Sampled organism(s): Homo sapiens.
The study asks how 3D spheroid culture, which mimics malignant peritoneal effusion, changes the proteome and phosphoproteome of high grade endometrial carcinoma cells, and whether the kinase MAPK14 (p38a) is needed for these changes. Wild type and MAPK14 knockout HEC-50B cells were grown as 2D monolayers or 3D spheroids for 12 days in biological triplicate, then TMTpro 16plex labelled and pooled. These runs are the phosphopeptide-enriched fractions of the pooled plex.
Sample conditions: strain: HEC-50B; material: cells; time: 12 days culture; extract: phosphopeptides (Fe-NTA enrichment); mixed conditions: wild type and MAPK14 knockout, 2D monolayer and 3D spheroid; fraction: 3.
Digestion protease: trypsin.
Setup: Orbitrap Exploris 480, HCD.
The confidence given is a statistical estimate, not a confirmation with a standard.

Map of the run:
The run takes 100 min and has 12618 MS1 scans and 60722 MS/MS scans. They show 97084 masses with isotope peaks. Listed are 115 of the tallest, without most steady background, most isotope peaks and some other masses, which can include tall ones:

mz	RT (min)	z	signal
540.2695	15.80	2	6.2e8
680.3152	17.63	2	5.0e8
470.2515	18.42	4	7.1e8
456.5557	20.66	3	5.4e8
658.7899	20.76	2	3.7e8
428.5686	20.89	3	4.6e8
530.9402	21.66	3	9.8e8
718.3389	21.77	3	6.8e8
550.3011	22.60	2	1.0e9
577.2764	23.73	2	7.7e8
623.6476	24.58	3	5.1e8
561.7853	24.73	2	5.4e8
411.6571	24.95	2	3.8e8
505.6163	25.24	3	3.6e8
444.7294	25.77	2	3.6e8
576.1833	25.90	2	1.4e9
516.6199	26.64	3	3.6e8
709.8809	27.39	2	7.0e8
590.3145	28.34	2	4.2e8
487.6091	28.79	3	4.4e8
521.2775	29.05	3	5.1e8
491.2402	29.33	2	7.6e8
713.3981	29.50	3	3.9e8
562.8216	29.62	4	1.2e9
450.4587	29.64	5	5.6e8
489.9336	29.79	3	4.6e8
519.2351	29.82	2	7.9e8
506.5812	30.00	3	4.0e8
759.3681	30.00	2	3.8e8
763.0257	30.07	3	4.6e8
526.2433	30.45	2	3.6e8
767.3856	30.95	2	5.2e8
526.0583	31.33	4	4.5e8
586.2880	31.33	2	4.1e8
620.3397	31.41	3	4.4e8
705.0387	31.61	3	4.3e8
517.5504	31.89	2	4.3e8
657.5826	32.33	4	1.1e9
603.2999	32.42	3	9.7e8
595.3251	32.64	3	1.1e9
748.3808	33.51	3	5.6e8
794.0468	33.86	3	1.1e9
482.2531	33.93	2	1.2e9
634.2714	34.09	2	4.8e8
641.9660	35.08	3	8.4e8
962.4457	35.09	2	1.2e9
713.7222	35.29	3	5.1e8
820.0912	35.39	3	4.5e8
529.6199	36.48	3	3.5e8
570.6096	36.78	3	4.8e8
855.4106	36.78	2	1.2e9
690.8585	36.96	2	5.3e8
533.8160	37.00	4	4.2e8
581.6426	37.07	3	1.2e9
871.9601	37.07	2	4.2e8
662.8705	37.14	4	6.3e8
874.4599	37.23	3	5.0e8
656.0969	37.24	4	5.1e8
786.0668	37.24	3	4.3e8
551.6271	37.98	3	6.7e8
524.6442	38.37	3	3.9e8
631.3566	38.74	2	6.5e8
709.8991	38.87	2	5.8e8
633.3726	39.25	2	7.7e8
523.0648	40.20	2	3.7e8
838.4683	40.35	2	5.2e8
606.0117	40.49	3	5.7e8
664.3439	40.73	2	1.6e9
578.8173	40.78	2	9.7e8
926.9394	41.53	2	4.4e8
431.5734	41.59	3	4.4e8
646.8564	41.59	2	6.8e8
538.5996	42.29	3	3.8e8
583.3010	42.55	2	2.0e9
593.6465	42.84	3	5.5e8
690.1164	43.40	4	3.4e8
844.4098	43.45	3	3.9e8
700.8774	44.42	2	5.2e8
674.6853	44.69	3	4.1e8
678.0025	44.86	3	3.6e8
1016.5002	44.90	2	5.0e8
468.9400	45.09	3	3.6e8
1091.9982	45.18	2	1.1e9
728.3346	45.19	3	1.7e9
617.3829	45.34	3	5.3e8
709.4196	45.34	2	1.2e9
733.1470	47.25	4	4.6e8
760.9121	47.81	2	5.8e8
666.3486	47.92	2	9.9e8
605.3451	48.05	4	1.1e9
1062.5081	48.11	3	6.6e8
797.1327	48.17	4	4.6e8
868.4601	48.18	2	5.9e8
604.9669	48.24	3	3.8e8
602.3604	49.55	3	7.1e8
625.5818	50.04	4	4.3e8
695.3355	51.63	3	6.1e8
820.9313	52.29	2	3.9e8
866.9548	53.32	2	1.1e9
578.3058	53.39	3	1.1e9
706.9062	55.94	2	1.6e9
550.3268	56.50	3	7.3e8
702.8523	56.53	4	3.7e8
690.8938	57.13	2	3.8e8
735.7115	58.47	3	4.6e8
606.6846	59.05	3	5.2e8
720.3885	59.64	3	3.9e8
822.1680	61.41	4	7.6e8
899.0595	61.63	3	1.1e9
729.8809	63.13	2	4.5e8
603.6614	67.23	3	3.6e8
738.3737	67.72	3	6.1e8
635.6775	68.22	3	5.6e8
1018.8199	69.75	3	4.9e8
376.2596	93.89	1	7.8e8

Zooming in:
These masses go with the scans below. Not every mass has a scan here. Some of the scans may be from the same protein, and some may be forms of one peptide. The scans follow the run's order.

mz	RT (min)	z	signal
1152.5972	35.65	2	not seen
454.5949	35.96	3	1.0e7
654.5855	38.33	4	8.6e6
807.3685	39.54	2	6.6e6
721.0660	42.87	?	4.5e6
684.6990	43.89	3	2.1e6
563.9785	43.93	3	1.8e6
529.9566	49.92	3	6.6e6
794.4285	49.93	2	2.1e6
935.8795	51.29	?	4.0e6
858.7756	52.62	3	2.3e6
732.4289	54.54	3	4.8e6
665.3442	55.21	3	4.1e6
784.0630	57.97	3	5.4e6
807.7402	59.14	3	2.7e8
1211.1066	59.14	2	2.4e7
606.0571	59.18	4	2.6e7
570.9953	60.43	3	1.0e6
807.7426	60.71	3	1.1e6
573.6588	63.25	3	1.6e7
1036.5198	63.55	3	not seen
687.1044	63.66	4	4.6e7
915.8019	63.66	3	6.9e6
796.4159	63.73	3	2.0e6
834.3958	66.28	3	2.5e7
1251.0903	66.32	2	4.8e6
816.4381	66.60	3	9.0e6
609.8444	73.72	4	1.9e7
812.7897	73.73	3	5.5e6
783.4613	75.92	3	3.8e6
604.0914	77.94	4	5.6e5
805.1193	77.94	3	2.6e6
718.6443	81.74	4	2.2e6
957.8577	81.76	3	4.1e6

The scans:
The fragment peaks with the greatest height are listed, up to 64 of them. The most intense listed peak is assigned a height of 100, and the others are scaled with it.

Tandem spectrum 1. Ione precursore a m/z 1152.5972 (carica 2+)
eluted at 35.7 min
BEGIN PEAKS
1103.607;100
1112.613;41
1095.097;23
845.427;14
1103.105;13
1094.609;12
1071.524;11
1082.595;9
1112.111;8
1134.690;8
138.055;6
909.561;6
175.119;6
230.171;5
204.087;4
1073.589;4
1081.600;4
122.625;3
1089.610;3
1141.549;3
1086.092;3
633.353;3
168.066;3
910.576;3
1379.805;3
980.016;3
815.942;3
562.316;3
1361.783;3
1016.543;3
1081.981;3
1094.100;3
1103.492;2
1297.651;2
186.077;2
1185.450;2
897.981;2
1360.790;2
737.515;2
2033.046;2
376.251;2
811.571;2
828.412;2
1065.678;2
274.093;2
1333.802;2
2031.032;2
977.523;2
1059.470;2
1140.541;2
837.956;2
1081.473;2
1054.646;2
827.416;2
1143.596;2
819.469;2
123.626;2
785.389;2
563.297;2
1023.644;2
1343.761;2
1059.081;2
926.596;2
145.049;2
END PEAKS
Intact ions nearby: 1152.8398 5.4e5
Peptide call: (+304.21)-K(+304.21)GDRS(+79.97)PEPGQTWTR at M+1
Confidence: 99%
From: Neuroblast differentiation-associated protein AHNAK (AHNAK, Q09666)
Matched peaks:
175.119: y1
563.297: y4
737.515: b1
827.416: y7-H2O
828.412: y7-NH3
845.427: y7
909.561: b3
1065.678: b4
1071.524: y9
1103.105: prec-H3PO4++
1103.607: prec-H3PO4++ 13C
1134.690: b5-H3PO4
1140.541: y10-H3PO4
1141.549: y10-H3PO4 13C
1143.596: prec-NH3++
1360.790: b7-H3PO4
1361.783: b7-H3PO4 13C

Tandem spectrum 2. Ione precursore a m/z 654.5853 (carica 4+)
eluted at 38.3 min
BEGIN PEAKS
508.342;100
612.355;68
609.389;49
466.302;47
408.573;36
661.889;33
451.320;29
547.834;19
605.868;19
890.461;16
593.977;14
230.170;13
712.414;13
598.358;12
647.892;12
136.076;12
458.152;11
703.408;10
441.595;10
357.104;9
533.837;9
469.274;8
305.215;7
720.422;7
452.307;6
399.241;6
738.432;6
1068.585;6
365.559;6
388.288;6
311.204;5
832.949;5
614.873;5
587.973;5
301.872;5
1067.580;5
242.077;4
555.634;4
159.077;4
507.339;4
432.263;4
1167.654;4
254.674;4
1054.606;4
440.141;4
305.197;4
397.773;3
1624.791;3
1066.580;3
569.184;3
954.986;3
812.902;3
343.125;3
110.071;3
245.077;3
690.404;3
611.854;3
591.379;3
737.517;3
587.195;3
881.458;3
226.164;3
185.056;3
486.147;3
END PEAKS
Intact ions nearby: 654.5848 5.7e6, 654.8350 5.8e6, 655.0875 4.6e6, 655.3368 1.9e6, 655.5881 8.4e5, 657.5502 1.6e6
Peptide call: (+304.21)-K(+304.21)GHYEVTGS(+79.97)DDETGK(+304.21)
Confidence: 70%
Competing matches: (+304.21)-K(+304.21)GHYEVT(+79.97)GSDDETGK(+304.21) - 25%
The peaks do not settle the modification site.
From: Neuroblast differentiation-associated protein AHNAK (AHNAK, Q09666)
Matched peaks for the first candidate:
110.071: immonium H
136.076: immonium Y
159.077: internal TG
226.164: y1++
245.077: internal DE
254.674: y2++
305.197: y3++
305.215: intact tag
311.204: b3+++
365.559: b4+++
397.773: b2++
408.573: b5+++
441.595: b6+++
451.320: y1
466.302: b3++
508.342: y2
547.834: b4++
591.379: y3-H2O
609.389: y3
612.355: b5++
661.889: b6++
703.408: b7-H2O++
712.414: b7++
720.422: y4-H2O
737.517: b1
738.432: y4
832.949: b10-H3PO4++
890.461: b11-H3PO4++
954.986: b12-H3PO4++

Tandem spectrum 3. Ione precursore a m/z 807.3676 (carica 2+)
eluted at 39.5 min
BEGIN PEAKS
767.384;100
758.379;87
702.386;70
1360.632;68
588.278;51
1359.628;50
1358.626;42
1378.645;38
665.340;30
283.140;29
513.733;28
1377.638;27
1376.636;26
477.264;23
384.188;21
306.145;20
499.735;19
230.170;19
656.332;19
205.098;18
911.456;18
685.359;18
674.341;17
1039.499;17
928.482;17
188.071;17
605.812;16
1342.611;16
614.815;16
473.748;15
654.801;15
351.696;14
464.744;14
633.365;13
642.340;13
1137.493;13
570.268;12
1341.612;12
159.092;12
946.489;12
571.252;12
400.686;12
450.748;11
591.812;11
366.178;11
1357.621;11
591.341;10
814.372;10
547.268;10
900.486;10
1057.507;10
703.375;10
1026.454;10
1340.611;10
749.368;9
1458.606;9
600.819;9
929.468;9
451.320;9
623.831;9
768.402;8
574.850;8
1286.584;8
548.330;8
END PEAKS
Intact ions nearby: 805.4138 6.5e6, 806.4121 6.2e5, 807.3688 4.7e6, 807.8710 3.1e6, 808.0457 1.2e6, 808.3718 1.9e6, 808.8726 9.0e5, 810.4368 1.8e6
Peptide call: (+304.21)-GDRS(+79.97)PEPGQTW
Confidence: 99%
From: Neuroblast differentiation-associated protein AHNAK (AHNAK, Q09666)
Matched peaks:
159.092: immonium W
205.098: y1
283.140: internal PGQ
306.145: y2
384.188: internal PGQT
464.744: b6-H3PO4++
477.264: b2
513.733: b6++
570.268: y5-H2O
571.252: y5-NH3
588.278: y5
605.812: b9-H3PO4++
633.365: b3
654.801: b9++
656.332: b10-H3PO4++
702.386: b4-H3PO4
758.379: prec-H3PO4++
814.372: y7
928.482: b6-H3PO4
1026.454: b6
1039.499: y9-H3PO4

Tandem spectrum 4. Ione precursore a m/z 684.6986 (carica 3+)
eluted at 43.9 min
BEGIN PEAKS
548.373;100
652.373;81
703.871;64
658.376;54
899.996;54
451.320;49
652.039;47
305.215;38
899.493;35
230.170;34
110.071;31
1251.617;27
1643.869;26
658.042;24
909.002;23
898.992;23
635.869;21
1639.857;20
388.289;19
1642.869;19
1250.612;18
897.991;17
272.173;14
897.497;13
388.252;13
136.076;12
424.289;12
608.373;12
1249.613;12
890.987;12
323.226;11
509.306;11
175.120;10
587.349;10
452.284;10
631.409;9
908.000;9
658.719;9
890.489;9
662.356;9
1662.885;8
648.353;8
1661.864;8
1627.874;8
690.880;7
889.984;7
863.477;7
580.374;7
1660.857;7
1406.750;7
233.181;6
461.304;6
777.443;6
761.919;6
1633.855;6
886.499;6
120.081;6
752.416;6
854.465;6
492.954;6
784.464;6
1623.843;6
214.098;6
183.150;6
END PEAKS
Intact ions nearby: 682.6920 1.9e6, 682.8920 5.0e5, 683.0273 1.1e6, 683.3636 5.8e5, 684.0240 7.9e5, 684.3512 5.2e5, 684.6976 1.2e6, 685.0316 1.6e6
Peptide call: (+304.21)-FGVSTGREGQT(+79.97)PK(+304.21)
Confidence: 85%
From: Neuroblast differentiation-associated protein AHNAK (AHNAK, Q09666)
Matched peaks:
120.081: immonium F
305.215: intact tag
424.289: a1
451.320: y1
452.284: b1
509.306: b2
548.373: y2
580.374: a3
608.373: b3
631.409: y3-H3PO4
652.039: prec-H3PO4+++
652.373: prec-H3PO4+++ 13C
662.356: b10++
703.871: b11-H3PO4++
1406.750: b11-H3PO4

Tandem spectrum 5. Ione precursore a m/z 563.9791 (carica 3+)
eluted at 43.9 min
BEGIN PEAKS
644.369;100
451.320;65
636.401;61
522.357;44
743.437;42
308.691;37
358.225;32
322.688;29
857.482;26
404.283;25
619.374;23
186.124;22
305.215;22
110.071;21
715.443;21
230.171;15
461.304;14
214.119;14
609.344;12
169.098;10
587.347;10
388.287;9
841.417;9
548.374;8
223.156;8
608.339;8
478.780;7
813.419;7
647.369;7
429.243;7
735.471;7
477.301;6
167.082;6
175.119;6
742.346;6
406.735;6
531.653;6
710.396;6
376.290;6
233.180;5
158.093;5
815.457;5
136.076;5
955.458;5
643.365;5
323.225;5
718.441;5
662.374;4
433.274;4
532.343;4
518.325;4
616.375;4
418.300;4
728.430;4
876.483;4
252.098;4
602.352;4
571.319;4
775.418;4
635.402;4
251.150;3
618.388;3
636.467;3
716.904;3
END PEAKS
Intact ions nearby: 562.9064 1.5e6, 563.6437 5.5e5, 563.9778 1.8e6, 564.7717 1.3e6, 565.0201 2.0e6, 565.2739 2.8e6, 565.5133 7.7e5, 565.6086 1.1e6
Peptide call: (+304.21)-VGGS(+79.97)GVNVNAK(+304.21)
Confidence: 99%
From: Neuroblast differentiation-associated protein AHNAK (AHNAK, Q09666)
Matched peaks:
186.124: internal VN-CO
214.119: internal VN
305.215: intact tag
376.290: a1
404.283: b1
451.320: y1
461.304: b2
518.325: b3
522.357: y2
587.347: b4-H3PO4
618.388: y3-H2O
619.374: y3-NH3
636.401: y3
644.369: b5-H3PO4
718.441: y4-NH3
735.471: y4
742.346: b5
743.437: b6-H3PO4
813.419: a6
841.417: b6
857.482: b7-H3PO4
955.458: b7

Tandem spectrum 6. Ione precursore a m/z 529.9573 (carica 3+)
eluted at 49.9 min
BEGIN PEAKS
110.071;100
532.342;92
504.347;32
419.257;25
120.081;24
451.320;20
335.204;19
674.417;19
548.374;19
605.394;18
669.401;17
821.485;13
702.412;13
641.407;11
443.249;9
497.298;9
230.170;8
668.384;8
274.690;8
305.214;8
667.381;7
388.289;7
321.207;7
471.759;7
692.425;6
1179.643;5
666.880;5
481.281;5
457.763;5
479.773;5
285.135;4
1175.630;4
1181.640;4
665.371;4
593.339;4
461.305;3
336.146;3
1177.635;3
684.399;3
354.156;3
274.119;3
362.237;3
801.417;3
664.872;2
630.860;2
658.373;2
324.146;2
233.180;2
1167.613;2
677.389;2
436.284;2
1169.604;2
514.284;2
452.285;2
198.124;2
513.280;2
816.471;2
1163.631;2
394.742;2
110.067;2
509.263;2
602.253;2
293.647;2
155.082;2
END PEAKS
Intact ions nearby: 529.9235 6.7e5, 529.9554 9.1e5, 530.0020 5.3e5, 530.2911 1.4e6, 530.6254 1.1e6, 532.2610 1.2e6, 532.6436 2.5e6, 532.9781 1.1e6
Peptide call: (+304.21)-GGLHFS(+79.97)GPK(+304.21)
Confidence: 99%
From: Neuroblast differentiation-associated protein AHNAK (AHNAK, Q09666)
Matched peaks:
110.071: immonium H
120.081: immonium F
155.082: internal GP
274.690: y2++
285.135: internal HF
305.214: intact tag
335.204: b4++
362.237: b1
419.257: b2
443.249: b6-H3PO4++
451.320: y1
471.759: b7-H3PO4++
479.773: y6-H3PO4++
497.298: prec-H3PO4+++
504.347: a3
532.342: b3
548.374: y2
605.394: y3
641.407: a4
669.401: b4
674.417: y4-H3PO4
816.471: b5
821.485: y5-H3PO4
1169.604: y7

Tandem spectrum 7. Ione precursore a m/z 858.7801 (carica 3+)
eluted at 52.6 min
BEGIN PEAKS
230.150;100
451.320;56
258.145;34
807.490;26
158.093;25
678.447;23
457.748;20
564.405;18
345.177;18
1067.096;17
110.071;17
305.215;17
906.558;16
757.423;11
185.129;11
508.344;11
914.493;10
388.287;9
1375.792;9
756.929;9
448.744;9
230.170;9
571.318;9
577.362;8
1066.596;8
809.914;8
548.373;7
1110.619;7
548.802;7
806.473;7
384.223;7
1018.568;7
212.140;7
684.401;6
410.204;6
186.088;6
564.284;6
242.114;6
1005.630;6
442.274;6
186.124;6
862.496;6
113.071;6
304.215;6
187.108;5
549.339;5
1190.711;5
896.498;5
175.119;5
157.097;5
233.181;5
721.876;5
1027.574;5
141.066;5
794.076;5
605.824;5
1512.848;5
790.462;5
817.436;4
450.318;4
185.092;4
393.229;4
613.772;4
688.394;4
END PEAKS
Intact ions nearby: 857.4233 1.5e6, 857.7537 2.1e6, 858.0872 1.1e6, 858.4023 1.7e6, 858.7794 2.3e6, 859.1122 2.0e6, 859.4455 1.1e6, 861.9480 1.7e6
Peptide call: (+304.21)-HELTEISNVDVETQS(+79.97)GK(+304.21)
Confidence: 60%
Competing matches: (+304.21)-HELTEIS(+79.97)NVDVETQSGK(+304.21) - 15%; (+304.21)-HELTEISNVDVET(+79.97)QSGK(+304.21) - 10%
The peaks do not settle the modification site.
From: Neuroblast differentiation-associated protein AHNAK (AHNAK, Q09666)
Matched peaks for the first candidate:
110.071: immonium H
305.215: intact tag
384.223: b4-H2O++
393.229: b4++
442.274: b1
448.744: b5-H2O++
451.320: y1
457.748: b5++
508.344: y2
548.802: b7-H2O++
571.318: b2
577.362: y3-H3PO4
605.824: b8-H2O++
684.401: b3
721.876: b10++
806.473: y5-H3PO4
914.493: b5
1027.574: b6

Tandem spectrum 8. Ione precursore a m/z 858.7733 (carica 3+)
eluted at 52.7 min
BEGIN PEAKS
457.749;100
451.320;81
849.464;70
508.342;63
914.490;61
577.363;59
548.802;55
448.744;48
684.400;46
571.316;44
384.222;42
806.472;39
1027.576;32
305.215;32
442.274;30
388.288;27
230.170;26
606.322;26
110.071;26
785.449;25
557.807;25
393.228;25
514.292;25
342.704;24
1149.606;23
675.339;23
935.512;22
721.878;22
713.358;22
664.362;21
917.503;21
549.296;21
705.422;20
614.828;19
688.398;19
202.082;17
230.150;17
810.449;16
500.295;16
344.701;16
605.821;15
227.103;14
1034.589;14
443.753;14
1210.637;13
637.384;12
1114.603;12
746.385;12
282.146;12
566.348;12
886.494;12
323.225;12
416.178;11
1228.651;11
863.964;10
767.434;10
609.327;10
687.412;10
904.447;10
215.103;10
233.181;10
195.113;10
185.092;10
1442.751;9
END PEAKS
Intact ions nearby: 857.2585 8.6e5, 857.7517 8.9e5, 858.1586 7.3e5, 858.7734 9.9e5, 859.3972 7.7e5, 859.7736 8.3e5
Peptide call: (+304.21)-HELTEISNVDVETQS(+79.97)GK(+304.21)
Confidence: 99%
From: Neuroblast differentiation-associated protein AHNAK (AHNAK, Q09666)
Matched peaks:
110.071: immonium H
202.082: internal SN
215.103: internal VD
305.215: intact tag
342.704: b3++
384.222: b4-H2O++
393.228: b4++
416.178: internal SNVD
442.274: b1
448.744: b5-H2O++
451.320: y1
457.749: b5++
508.342: y2
514.292: b6++
548.802: b7-H2O++
557.807: b7++
571.316: b2
577.363: y3-H3PO4
605.821: b8-H2O++
614.828: b8++
664.362: b9++
675.339: y3
684.400: b3
705.422: y4-H3PO4
713.358: b10-NH3++
721.878: b10++
767.434: b4-H2O
785.449: b4
806.472: y5-H3PO4
886.494: a5
904.447: y5
914.490: b5
935.512: y6-H3PO4
1027.576: b6
1034.589: y7-H3PO4
1114.603: b7
1149.606: y8-H3PO4
1210.637: b8-H2O
1228.651: b8
1442.751: b10

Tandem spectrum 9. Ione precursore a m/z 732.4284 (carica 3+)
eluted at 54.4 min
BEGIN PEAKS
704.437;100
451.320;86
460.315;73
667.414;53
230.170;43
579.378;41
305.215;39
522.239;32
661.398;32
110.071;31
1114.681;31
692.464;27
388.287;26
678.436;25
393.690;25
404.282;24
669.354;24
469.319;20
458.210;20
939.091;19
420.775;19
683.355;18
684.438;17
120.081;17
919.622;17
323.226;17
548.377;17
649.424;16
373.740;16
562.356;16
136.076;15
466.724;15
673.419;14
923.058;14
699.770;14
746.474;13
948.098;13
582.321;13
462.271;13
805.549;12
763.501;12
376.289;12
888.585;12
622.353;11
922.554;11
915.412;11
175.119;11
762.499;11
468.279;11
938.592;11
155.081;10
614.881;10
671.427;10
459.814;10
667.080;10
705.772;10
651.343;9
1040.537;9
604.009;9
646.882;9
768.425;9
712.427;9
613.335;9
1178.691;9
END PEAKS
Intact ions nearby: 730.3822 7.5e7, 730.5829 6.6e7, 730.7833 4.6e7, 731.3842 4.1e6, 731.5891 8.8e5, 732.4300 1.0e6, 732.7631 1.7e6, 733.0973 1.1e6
Peptide call: (+304.21)-VK(+304.21)T(+79.97)PEM(+15.99)IIQK(+304.21)
Confidence: 99%
From: Neuroblast differentiation-associated protein AHNAK (AHNAK, Q09666)
Matched peaks:
305.215: intact tag
376.289: a1
404.282: b1
451.320: y1
460.315: b3-H3PO4++
468.279: y5-NH3++
562.356: y2-NH3
579.378: y2
622.353: b5++
646.882: b6-H3PO4++
692.464: y3
699.770: prec-H3PO4+++
805.549: y4
888.585: y5-CH4SO
919.622: b3-H3PO4
1114.681: y7-CH4SO
1178.691: y7

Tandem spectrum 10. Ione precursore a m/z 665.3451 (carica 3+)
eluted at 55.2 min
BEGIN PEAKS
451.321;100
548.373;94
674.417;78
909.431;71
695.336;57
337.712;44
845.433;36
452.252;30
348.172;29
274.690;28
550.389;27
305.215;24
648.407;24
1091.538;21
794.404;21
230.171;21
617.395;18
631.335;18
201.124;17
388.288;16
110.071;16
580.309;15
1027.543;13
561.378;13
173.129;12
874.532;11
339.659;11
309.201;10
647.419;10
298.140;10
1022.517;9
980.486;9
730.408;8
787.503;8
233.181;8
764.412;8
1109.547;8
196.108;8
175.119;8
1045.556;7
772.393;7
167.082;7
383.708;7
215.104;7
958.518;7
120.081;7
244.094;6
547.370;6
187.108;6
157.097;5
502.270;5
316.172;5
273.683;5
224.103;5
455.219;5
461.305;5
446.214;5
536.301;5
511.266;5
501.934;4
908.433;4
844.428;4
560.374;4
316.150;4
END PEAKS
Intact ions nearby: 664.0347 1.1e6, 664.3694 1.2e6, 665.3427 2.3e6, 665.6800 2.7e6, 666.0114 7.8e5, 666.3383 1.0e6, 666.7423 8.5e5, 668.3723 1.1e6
Peptide call: (+304.21)-M(+15.99)QDVDLSLGS(+79.97)PK(+304.21)
Confidence: 99%
From: Neuroblast differentiation-associated protein AHNAK (AHNAK, Q09666)
Matched peaks:
173.129: internal LS-CO
187.108: internal DV-CO
201.124: internal LS
215.104: internal DV
244.094: internal QD
274.690: y2++
298.140: internal DLS-H2O
305.215: intact tag
309.201: y3-H3PO4++
316.150: internal DLS
337.712: y4-H3PO4++
451.321: y1
452.252: b1
548.373: y2
580.309: b2
617.395: y3-H3PO4
631.335: b3-CH4SO
674.417: y4-H3PO4
695.336: b3
730.408: b4-CH4SO
772.393: y4
787.503: y5-H3PO4
794.404: b4
845.433: b5-CH4SO
874.532: y6-H3PO4
909.431: b5
958.518: b6-CH4SO
1022.517: b6
1045.556: b7-CH4SO
1091.538: b7-H2O
1109.547: b7

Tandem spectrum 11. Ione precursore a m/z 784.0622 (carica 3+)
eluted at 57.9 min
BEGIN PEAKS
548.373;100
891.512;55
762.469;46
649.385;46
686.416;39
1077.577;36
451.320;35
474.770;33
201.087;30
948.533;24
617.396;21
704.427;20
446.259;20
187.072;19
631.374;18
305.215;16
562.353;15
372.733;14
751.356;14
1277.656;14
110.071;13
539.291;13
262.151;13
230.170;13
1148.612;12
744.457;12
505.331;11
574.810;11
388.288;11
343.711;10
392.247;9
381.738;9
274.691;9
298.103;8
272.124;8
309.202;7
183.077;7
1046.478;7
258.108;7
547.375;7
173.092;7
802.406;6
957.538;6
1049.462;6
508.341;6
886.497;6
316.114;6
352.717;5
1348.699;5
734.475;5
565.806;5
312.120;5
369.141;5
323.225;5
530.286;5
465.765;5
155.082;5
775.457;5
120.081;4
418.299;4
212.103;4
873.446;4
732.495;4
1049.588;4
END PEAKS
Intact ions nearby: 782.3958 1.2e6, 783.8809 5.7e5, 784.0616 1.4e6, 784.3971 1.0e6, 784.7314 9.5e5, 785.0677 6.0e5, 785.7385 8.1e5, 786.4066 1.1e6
Peptide call: (+304.21)-SLGSLEGEAEAEASS(+79.97)PK(+304.21)
Confidence: 98%
From: Neuroblast differentiation-associated protein AHNAK (AHNAK, Q09666)
Matched peaks:
173.092: internal EA-CO
183.077: internal EA-H2O
187.072: internal EG
201.087: internal EA
258.108: internal GEA
272.124: internal AEA
274.691: y2++
298.103: internal EGE-H2O
305.215: intact tag
309.202: y3-H3PO4++
316.114: internal EGE
352.717: y4-H3PO4++
392.247: b1
451.320: y1
505.331: b2
548.373: y2
562.353: b3
617.396: y3-H3PO4
631.374: b4-H2O
649.385: b4
704.427: y4-H3PO4
734.475: a5
744.457: b5-H2O
762.469: b5
775.457: y5-H3PO4
802.406: y4
873.446: y5
891.512: b6
948.533: b7
1049.588: a8
1077.577: b8
1148.612: b9
1277.656: b10
1348.699: b11

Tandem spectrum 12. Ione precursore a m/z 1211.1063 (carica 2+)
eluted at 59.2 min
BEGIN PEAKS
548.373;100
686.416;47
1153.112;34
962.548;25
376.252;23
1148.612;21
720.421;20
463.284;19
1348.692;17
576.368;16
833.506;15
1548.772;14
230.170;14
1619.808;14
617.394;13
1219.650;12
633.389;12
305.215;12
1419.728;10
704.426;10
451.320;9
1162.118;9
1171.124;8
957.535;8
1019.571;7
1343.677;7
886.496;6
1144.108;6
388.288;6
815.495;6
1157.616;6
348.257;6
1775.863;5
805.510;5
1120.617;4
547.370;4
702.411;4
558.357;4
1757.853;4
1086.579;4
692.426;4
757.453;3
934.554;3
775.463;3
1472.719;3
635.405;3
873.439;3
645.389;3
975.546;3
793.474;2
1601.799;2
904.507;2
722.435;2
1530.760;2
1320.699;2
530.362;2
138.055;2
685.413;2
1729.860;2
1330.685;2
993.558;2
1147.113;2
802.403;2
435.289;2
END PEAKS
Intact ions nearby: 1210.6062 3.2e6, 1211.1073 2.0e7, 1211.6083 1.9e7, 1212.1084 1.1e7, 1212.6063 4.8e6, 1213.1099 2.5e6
Compared with scan 11, the neutral mass is about 71.03 Da heavier. The peaks in common include scan 11's y1, y2, y4 and y5. Shifted by that mass: that scan's b1 to 463.284 (b2 here), b2 to 576.368 (b3 here), b3 to 633.389 (b4 here), b4 to 720.421 (b5 here), b5 to 833.506 (b6 here).
Peptide call: (+304.21)-ASLGSLEGEAEAEASS(+79.97)PK(+304.21)
Confidence: 85%
Competing matches: (+304.21)-ASLGSLEGEAEAEAS(+79.97)SPK(+304.21) - 10%
The peaks do not settle the modification site.
From: Neuroblast differentiation-associated protein AHNAK (AHNAK, Q09666)
Matched peaks for the first candidate:
305.215: intact tag
348.257: a1
376.252: b1
435.289: a2
451.320: y1
463.284: b2
530.362: y2-H2O
548.373: y2
558.357: b3-H2O
576.368: b3
617.394: y3-H3PO4
633.389: b4
692.426: a5
702.411: b5-H2O
704.426: y4-H3PO4
720.421: b5
775.463: y5-H3PO4
802.403: y4
805.510: a6
815.495: b6-H2O
833.506: b6
873.439: y5
904.507: y6-H3PO4
934.554: a7
962.548: b7
975.546: y7-H3PO4
1019.571: b8
1120.617: a9
1148.612: b9
1162.118: prec-H3PO4++
1219.650: b10
1320.699: a11
1330.685: b11-H2O
1348.692: b11
1419.728: b12
1530.760: b13-H2O
1548.772: b13
1601.799: b14-H2O
1619.808: b14
1775.863: b16-H3PO4

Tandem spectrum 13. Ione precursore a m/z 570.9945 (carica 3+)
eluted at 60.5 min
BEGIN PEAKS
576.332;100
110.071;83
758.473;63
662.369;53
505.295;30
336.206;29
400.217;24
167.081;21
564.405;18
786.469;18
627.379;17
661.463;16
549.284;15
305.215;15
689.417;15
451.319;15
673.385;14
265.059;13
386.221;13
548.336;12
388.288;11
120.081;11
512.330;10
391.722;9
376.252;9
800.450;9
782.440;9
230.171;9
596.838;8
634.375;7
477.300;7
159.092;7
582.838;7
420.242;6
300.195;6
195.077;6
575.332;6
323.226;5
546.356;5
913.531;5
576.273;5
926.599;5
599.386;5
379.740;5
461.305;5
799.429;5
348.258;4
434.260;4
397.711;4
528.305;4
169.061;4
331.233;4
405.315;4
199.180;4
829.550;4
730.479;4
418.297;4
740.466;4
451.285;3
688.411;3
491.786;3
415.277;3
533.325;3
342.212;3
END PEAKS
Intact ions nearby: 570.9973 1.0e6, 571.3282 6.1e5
Peptide call: (+304.21)-AEAPLPS(+79.97)PK(+304.21)L
Confidence: 99%
From: Neuroblast differentiation-associated protein AHNAK (AHNAK, Q09666)
Matched peaks:
305.215: intact tag
331.233: y3++
348.258: a1
376.252: b1
477.300: a2
505.295: b2
548.336: a3
564.405: y2
576.332: b3
661.463: y3
673.385: b4
730.479: y4-H3PO4
758.473: a5
786.469: b5

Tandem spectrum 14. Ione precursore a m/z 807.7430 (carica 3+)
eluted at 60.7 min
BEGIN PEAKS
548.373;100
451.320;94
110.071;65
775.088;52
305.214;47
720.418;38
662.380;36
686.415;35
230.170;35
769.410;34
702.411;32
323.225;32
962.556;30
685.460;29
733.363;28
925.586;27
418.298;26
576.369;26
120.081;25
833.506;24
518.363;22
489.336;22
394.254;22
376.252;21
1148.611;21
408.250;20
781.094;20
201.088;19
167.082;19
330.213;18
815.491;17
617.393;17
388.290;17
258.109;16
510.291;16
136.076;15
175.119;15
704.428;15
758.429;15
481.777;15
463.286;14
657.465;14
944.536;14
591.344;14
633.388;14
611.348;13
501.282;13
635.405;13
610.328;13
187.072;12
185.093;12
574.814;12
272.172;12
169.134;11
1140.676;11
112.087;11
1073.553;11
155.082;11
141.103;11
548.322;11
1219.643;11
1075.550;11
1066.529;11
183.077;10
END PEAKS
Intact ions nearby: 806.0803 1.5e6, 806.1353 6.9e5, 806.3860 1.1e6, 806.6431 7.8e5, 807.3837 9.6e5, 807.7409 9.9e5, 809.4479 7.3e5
Same neutral mass as scan 12, in a different charge state, but 2 min later. A modification may sit on another residue here, which would move the fragments between the two sites. Shared peaks include scan 12's b4, b5, b6, b7, b9, b10, y1 and y2.
Peptide call: (+304.21)-ASLGSLEGEAEAEAS(+79.97)SPK(+304.21)
Confidence: 70%
Competing matches: (+304.21)-ASLGSLEGEAEAEASS(+79.97)PK(+304.21) - 25%
The peaks do not settle the modification site.
From: Neuroblast differentiation-associated protein AHNAK (AHNAK, Q09666)
Matched peaks for the first candidate:
258.109: internal GEA
305.214: intact tag
376.252: b1
451.320: y1
463.286: b2
548.373: y2
576.369: b3
617.393: y3-H2O
633.388: b4
635.405: y3
702.411: b5-H2O
704.428: y4-H3PO4
720.418: b5
775.088: prec-H3PO4+++
815.491: b6-H2O
833.506: b6
944.536: b7-H2O
962.556: b7
1148.611: b9
1219.643: b10

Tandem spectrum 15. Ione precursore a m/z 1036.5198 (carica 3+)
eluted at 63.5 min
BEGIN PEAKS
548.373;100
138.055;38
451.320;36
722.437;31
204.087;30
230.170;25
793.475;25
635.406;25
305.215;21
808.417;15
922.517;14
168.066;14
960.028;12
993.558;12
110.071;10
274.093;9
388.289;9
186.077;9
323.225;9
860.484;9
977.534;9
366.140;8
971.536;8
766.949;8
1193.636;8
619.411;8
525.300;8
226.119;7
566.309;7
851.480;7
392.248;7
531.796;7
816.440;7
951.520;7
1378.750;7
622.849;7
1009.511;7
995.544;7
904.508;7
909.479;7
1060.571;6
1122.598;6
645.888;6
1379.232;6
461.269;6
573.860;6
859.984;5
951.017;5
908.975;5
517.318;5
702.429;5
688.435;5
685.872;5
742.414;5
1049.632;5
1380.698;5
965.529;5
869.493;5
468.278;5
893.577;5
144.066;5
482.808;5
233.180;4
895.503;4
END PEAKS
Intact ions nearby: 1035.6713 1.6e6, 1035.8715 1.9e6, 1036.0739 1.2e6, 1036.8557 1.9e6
Against scan 11, the neutral mass is about 757.37 Da heavier. Recurring here: scan 11's b1, y1 and y2.
Peptide call: (+304.21)-SS(+79.97)K(+304.21)AS(+79.97)LGSLEGEAEAEASSPK(+304.21)
Confidence: 95%
From: Neuroblast differentiation-associated protein AHNAK (AHNAK, Q09666)
Matched peaks:
305.215: intact tag
392.248: b1
451.320: y1
461.269: b2-H3PO4
482.808: b4-H3PO4++
531.796: b4++
548.373: y2
566.309: b5-H3PO4++
622.849: b6-H3PO4++
635.406: y3
722.437: y4
793.475: y5
893.577: b3-H3PO4
904.508: y6-H2O
908.975: b12-H3PO4++
909.479: b12-H3PO4++ 13C
922.517: y6
993.558: y7
1122.598: y8
1193.636: y9

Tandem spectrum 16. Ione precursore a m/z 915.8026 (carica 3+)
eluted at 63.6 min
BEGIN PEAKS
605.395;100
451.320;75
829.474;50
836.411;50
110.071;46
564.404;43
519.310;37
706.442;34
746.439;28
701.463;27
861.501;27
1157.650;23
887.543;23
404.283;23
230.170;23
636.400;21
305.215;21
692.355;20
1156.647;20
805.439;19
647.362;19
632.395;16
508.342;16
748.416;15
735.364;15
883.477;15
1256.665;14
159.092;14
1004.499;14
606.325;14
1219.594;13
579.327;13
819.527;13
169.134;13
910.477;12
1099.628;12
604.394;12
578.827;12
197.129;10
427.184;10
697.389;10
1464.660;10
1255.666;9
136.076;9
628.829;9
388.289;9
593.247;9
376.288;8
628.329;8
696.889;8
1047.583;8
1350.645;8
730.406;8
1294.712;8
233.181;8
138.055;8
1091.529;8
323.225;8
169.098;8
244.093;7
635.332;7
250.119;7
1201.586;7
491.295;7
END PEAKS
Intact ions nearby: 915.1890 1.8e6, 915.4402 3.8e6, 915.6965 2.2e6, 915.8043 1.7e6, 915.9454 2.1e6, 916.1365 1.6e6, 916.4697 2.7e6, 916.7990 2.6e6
Peptide call: (+304.21)-VDINT(+79.97)PDVDVHGPDWHLK(+304.21)
Confidence: 99%
From: Neuroblast differentiation-associated protein AHNAK (AHNAK, Q09666)
Matched peaks:
110.071: immonium H
159.092: immonium W
305.215: intact tag
376.288: a1
404.283: b1
427.184: internal PDVD
451.320: y1
519.310: b2
564.404: y2
578.827: y7++
579.327: y7++ 13C
604.394: a3
632.395: b3
647.362: y8++
696.889: y9++
697.389: y9++ 13C
701.463: y3
746.439: b4
829.474: b5-H3PO4
887.543: y4
1099.628: y6
1156.647: y7
1157.650: y7 13C

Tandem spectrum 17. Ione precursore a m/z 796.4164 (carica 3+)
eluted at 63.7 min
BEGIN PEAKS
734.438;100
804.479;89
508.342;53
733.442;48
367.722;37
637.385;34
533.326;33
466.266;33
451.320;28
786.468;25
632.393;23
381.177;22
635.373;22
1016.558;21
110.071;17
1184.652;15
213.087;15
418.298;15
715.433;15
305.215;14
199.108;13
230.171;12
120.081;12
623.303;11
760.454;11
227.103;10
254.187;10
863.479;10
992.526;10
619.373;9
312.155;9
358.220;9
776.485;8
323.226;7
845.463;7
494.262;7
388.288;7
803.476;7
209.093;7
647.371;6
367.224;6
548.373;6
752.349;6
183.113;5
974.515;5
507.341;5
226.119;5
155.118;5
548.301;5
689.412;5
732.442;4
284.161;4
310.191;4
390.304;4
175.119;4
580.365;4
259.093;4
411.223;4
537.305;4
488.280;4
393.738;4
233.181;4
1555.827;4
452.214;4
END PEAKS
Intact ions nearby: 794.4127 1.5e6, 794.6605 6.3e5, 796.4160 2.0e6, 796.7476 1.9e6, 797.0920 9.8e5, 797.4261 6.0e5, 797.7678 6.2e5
Peptide call: (+304.21)-IDVTAPDVS(+79.97)IEEPEGK(+304.21)
Confidence: 99%
From: Neuroblast differentiation-associated protein AHNAK (AHNAK, Q09666)
Matched peaks:
199.108: internal EP-CO
209.093: internal EP-H2O
213.087: internal PD
227.103: internal EP
259.093: internal EE
305.215: intact tag
310.191: y3-H2O++
312.155: internal PDV
367.722: y4++
390.304: a1
418.298: b1
451.320: y1
508.342: y2
533.326: b2
619.373: y3-H2O
632.393: b3
637.385: y3
715.433: b4-H2O
733.442: b4
734.438: y4
776.485: a5
786.468: b5-H2O
804.479: b5
845.463: y5-H2O
863.479: y5
974.515: y6-H2O
992.526: y6
1016.558: b7
1184.652: b9-H3PO4
1555.827: b12-H3PO4

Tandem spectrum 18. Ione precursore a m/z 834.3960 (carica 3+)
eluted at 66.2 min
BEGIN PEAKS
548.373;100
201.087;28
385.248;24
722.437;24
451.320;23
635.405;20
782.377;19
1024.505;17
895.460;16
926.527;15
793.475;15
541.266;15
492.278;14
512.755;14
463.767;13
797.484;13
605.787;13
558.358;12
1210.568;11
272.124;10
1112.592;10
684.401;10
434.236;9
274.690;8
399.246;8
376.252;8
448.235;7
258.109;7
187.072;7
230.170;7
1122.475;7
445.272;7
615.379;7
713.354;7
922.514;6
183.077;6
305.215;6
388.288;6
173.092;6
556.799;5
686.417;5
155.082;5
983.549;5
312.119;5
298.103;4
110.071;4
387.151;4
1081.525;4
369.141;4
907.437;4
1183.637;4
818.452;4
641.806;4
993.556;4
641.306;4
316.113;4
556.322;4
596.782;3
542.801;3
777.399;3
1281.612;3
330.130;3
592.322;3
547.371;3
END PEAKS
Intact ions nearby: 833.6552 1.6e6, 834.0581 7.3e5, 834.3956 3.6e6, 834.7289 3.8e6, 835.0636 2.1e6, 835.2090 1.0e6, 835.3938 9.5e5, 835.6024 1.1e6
Against scan 12, this peptide measures about 79.97 Da heavier. Recurring here: that scan's b1, y1 and y2. Moved by the same mass: scan 12's b4 to 713.354.
Peptide call: (+304.21)-AS(+79.97)LGS(+79.97)LEGEAEAEASSPK(+304.21)
Confidence: 99%
From: Neuroblast differentiation-associated protein AHNAK (AHNAK, Q09666)
Matched peaks:
173.092: internal EA-CO
183.077: internal EA-H2O
187.072: internal EG
201.087: internal EA
258.109: internal GEA
272.124: internal AEA
274.690: y2++
298.103: internal EGE-H2O
305.215: intact tag
312.119: internal EAE-H2O
316.113: internal EGE
330.130: internal EAE
376.252: b1
387.151: internal EGEA
445.272: b2-H3PO4
451.320: y1
548.373: y2
558.358: b3-H3PO4
615.379: b4-H3PO4
635.405: y3
713.354: b4
722.437: y4
782.377: b5-H3PO4
793.475: y5
895.460: b6-H3PO4
922.514: y6
993.556: y7
1024.505: b7-H3PO4
1081.525: b8-H3PO4
1122.475: b7
1210.568: b9-H3PO4
1281.612: b10-H3PO4

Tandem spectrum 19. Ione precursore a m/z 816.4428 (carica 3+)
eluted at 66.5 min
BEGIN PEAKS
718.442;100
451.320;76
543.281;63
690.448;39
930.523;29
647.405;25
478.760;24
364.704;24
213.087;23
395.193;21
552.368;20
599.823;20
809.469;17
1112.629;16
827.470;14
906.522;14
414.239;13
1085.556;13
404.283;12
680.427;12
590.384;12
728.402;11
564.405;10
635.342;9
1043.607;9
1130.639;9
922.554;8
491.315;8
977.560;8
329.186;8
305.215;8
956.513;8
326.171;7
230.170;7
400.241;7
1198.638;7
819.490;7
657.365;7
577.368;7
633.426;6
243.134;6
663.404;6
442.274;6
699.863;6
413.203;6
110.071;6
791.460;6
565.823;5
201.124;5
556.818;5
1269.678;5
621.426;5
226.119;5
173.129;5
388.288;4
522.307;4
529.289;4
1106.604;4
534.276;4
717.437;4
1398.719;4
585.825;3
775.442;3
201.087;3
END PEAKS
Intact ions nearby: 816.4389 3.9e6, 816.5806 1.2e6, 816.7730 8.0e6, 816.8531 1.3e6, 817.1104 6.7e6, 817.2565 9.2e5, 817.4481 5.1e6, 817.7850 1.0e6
Peptide call: (+304.21)-VSVGAPDLSLEASEGS(+79.97)IK(+304.21)
Confidence: 90%
From: Neuroblast differentiation-associated protein AHNAK (AHNAK, Q09666)
Matched peaks:
173.129: internal LS-CO
201.087: internal EA
201.124: internal LS
213.087: internal PD
226.119: internal GAP
243.134: internal LE
305.215: intact tag
326.171: internal PDL
404.283: b1
413.203: internal PDLS
451.320: y1
491.315: b2
564.405: y2
590.384: b3
633.426: y3-H3PO4
647.405: b4
690.448: y4-H3PO4
718.442: b5
819.490: y5-H3PO4
906.522: y6-H3PO4
930.523: b7
977.560: y7-H3PO4
1043.607: b8
1106.604: y8-H3PO4
1112.629: b9-H2O
1130.639: b9

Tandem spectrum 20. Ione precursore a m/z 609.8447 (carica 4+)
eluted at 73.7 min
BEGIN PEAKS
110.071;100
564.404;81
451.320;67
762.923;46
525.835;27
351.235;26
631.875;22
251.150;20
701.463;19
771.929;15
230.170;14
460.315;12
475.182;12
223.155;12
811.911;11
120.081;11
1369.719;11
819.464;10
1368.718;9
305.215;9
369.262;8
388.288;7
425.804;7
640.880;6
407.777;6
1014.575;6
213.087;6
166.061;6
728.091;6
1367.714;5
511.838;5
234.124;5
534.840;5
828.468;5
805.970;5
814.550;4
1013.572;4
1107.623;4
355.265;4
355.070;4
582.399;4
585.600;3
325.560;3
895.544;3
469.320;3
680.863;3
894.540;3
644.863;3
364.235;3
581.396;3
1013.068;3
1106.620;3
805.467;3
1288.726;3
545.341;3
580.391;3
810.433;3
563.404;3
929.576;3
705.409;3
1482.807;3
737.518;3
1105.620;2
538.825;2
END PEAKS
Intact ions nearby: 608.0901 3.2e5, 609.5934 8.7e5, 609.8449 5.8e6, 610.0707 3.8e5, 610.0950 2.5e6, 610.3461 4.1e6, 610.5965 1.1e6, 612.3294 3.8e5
Peptide call: (+304.21)-K(+304.21)IS(+79.97)MPDFDLHLK(+304.21)
Confidence: 99%
From: Neuroblast differentiation-associated protein AHNAK (AHNAK, Q09666)
Matched peaks:
110.071: immonium H
120.081: immonium F
213.087: internal PD
223.155: internal LH-CO
251.150: internal LH
305.215: intact tag
351.235: y3++
364.235: internal LHL
369.262: b1++
407.777: y4++
425.804: b2++
451.320: y1
460.315: b3-H3PO4++
475.182: internal PDFD
525.835: b4-H3PO4++
538.825: y6++
564.404: y2
631.875: b6-H3PO4++
644.863: y8++
680.863: b6++
701.463: y3
705.409: b7-H3PO4++
737.518: b1
762.923: b8-H3PO4++
811.911: b8++
814.550: y4
819.464: b9-H3PO4++
929.576: y5
1288.726: y8

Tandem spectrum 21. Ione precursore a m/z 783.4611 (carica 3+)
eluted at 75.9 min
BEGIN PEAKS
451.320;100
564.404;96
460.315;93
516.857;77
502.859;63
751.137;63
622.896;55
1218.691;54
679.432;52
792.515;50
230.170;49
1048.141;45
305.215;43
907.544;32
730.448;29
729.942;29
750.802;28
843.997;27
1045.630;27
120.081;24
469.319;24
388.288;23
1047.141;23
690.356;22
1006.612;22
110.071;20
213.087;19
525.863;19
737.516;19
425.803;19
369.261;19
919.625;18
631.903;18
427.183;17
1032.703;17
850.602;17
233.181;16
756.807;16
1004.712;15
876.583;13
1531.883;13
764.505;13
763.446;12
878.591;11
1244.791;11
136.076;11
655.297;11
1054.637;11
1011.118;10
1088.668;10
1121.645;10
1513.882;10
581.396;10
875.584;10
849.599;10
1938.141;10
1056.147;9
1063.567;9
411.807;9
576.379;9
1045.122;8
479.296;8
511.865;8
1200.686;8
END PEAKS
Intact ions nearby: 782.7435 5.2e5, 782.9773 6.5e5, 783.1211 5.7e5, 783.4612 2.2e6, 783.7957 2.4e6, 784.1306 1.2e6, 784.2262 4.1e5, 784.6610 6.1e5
Peptide call: (+304.21)-K(+304.21)IS(+79.97)IPDVDLDLK(+304.21)
Confidence: 99%
From: Neuroblast differentiation-associated protein AHNAK (AHNAK, Q09666)
Matched peaks:
213.087: internal PD
305.215: intact tag
369.261: b1++
425.803: b2++
427.183: internal PDVD
451.320: y1
460.315: b3-H3PO4++
516.857: b4-H3PO4++
564.404: y2
622.896: b6-H3PO4++
655.297: internal PDVDLD
679.432: y3
729.942: b8-H3PO4++
730.448: b8-H3PO4++ 13C
737.516: b1
750.802: prec-H3PO4+++
751.137: prec-H3PO4+++ 13C
792.515: y4
843.997: b10-H3PO4++
850.602: b2
907.544: y5
919.625: b3-H3PO4
1006.612: y6
1032.703: b4-H3PO4
1121.645: y7
1200.686: y8-H2O
1218.691: y8
1244.791: b6-H3PO4
1513.882: y11-H3PO4

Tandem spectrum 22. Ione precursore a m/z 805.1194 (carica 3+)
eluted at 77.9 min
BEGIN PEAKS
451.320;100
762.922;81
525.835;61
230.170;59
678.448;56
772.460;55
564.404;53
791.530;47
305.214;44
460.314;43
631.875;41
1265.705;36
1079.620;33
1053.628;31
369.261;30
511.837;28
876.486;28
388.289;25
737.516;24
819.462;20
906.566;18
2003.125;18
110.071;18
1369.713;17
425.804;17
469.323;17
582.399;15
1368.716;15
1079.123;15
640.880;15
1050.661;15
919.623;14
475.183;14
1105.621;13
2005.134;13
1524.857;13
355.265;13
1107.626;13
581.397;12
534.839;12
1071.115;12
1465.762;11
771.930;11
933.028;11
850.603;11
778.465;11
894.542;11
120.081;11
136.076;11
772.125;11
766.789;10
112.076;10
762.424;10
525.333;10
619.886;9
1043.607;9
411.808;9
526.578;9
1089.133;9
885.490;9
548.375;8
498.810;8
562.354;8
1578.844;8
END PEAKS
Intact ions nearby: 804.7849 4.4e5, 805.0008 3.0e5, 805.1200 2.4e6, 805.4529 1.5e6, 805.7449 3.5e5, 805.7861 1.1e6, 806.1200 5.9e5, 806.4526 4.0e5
Peptide call: (+304.21)-K(+304.21)IS(+79.97)MPDFDLNLK(+304.21)
Confidence: 99%
From: Neuroblast differentiation-associated protein AHNAK (AHNAK, Q09666)
Matched peaks:
120.081: immonium F
305.214: intact tag
369.261: b1++
425.804: b2++
451.320: y1
460.314: b3-H3PO4++
475.183: internal PDFD
525.835: b4-H3PO4++
564.404: y2
631.875: b6-H3PO4++
678.448: y3
737.516: b1
762.922: b8-H3PO4++
772.460: prec-H3PO4+++
791.530: y4
819.462: b9-H3PO4++
850.603: b2
876.486: b10-H3PO4++
906.566: y5
919.623: b3-H3PO4
933.028: b11-H3PO4++
1050.661: b4-H3PO4
1053.628: y6
1265.705: y8
1465.762: y10-H3PO4
1578.844: y11-H3PO4

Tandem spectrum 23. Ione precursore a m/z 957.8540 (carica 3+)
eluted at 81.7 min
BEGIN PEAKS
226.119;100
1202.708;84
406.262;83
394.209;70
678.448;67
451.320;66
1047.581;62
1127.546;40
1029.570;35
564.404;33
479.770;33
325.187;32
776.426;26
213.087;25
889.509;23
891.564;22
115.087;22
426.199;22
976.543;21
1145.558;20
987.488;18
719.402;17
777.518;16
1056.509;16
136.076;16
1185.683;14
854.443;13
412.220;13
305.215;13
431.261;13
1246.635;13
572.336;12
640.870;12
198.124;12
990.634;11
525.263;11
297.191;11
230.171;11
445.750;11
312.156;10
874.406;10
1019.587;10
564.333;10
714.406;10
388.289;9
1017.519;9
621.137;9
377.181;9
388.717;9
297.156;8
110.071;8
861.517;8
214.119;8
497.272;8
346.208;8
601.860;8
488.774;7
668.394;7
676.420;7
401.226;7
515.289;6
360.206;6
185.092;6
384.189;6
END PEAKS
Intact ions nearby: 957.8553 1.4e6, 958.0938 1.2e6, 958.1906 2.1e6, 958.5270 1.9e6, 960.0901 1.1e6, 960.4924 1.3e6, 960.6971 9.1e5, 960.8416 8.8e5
Peptide call: (+304.21)-TPS(+79.97)FGISAPQVSIPDVNVNLK(+304.21)
Confidence: 98%
From: Neuroblast differentiation-associated protein AHNAK (AHNAK, Q09666)
Matched peaks:
185.092: internal PD-CO
198.124: internal PQ-CO
213.087: internal PD
214.119: internal VN
226.119: internal PQ
297.156: internal APQ
305.215: intact tag
312.156: internal PDV
325.187: internal PQV
384.189: internal SAPQ
406.262: b1
412.220: internal PQVS
426.199: internal PDVN
451.320: y1
564.404: y2
572.336: b3-H3PO4
601.860: y8++
678.448: y3
719.402: b4-H3PO4
776.426: b5-H3PO4
777.518: y4
874.406: b5
889.509: b6-H3PO4
891.564: y5
976.543: b7-H3PO4
987.488: b6
990.634: y6
1019.587: y17-NH3++
1047.581: b8-H3PO4
1056.509: b7-H2O
1127.546: b8-H2O
1145.558: b8
1185.683: y8-NH3
1202.708: y8

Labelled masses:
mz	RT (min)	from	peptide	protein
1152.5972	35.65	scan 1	(+304.21)-K(+304.21)GDRS(+79.97)PEPGQTWTR at M+1	AHNAK
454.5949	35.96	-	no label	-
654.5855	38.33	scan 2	(+304.21)-K(+304.21)GHYEVTGS(+79.97)DDETGK(+304.21) (site uncertain)	AHNAK
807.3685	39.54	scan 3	(+304.21)-GDRS(+79.97)PEPGQTW	AHNAK
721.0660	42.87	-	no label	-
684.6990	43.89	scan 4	(+304.21)-FGVSTGREGQT(+79.97)PK(+304.21)	AHNAK
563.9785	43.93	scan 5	(+304.21)-VGGS(+79.97)GVNVNAK(+304.21)	AHNAK
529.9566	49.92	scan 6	(+304.21)-GGLHFS(+79.97)GPK(+304.21)	AHNAK
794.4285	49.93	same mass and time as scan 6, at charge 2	(+304.21)-GGLHFS(+79.97)GPK(+304.21)	AHNAK
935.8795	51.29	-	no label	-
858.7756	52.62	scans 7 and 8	(+304.21)-HELTEISNVDVETQS(+79.97)GK(+304.21)	AHNAK
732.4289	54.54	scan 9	(+304.21)-VK(+304.21)T(+79.97)PEM(+15.99)IIQK(+304.21)	AHNAK
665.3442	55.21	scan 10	(+304.21)-M(+15.99)QDVDLSLGS(+79.97)PK(+304.21)	AHNAK
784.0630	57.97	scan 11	(+304.21)-SLGSLEGEAEAEASS(+79.97)PK(+304.21)	AHNAK
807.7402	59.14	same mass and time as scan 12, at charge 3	(+304.21)-ASLGSLEGEAEAEASS(+79.97)PK(+304.21) (site uncertain)	AHNAK
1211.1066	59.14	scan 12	(+304.21)-ASLGSLEGEAEAEASS(+79.97)PK(+304.21) (site uncertain)	AHNAK
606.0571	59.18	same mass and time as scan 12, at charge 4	(+304.21)-ASLGSLEGEAEAEASS(+79.97)PK(+304.21) (site uncertain)	AHNAK
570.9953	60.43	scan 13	(+304.21)-AEAPLPS(+79.97)PK(+304.21)L	AHNAK
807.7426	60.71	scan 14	(+304.21)-ASLGSLEGEAEAEAS(+79.97)SPK(+304.21) (site uncertain)	AHNAK
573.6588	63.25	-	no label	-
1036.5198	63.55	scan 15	(+304.21)-SS(+79.97)K(+304.21)AS(+79.97)LGSLEGEAEAEASSPK(+304.21)	AHNAK
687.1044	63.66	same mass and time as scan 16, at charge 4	(+304.21)-VDINT(+79.97)PDVDVHGPDWHLK(+304.21)	AHNAK
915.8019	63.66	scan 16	(+304.21)-VDINT(+79.97)PDVDVHGPDWHLK(+304.21)	AHNAK
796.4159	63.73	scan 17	(+304.21)-IDVTAPDVS(+79.97)IEEPEGK(+304.21)	AHNAK
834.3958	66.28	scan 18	(+304.21)-AS(+79.97)LGS(+79.97)LEGEAEAEASSPK(+304.21)	AHNAK
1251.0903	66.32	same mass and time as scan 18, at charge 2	(+304.21)-AS(+79.97)LGS(+79.97)LEGEAEAEASSPK(+304.21)	AHNAK
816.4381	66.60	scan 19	(+304.21)-VSVGAPDLSLEASEGS(+79.97)IK(+304.21)	AHNAK
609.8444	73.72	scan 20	(+304.21)-K(+304.21)IS(+79.97)MPDFDLHLK(+304.21)	AHNAK
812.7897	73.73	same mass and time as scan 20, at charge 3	(+304.21)-K(+304.21)IS(+79.97)MPDFDLHLK(+304.21)	AHNAK
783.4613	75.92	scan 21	(+304.21)-K(+304.21)IS(+79.97)IPDVDLDLK(+304.21)	AHNAK
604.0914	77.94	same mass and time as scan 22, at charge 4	(+304.21)-K(+304.21)IS(+79.97)MPDFDLNLK(+304.21)	AHNAK
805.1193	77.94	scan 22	(+304.21)-K(+304.21)IS(+79.97)MPDFDLNLK(+304.21)	AHNAK
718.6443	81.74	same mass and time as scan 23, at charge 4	(+304.21)-TPS(+79.97)FGISAPQVSIPDVNVNLK(+304.21)	AHNAK
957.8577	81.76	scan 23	(+304.21)-TPS(+79.97)FGISAPQVSIPDVNVNLK(+304.21)	AHNAK

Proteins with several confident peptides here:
- Scans 1, 2, 3, 4, 5, 6, 7, 8, 9, 10, 11, 12, 13, 14, 15, 16, 17, 18, 19, 20, 21, 22 and 23: 20 peptides of Neuroblast differentiation-associated protein AHNAK (AHNAK, Q09666). These scans cover residues 89-102, 187-203, 253-263, 314-326, 488-497, 502-513, 785-800, 2578-2589, 3670-3681, 4762-4779, 4848-4859, 5104-5113, 5184-5204, 5385-5402, 5615-5623, 5745-5765 and 5833-5847 of its 5890 residues.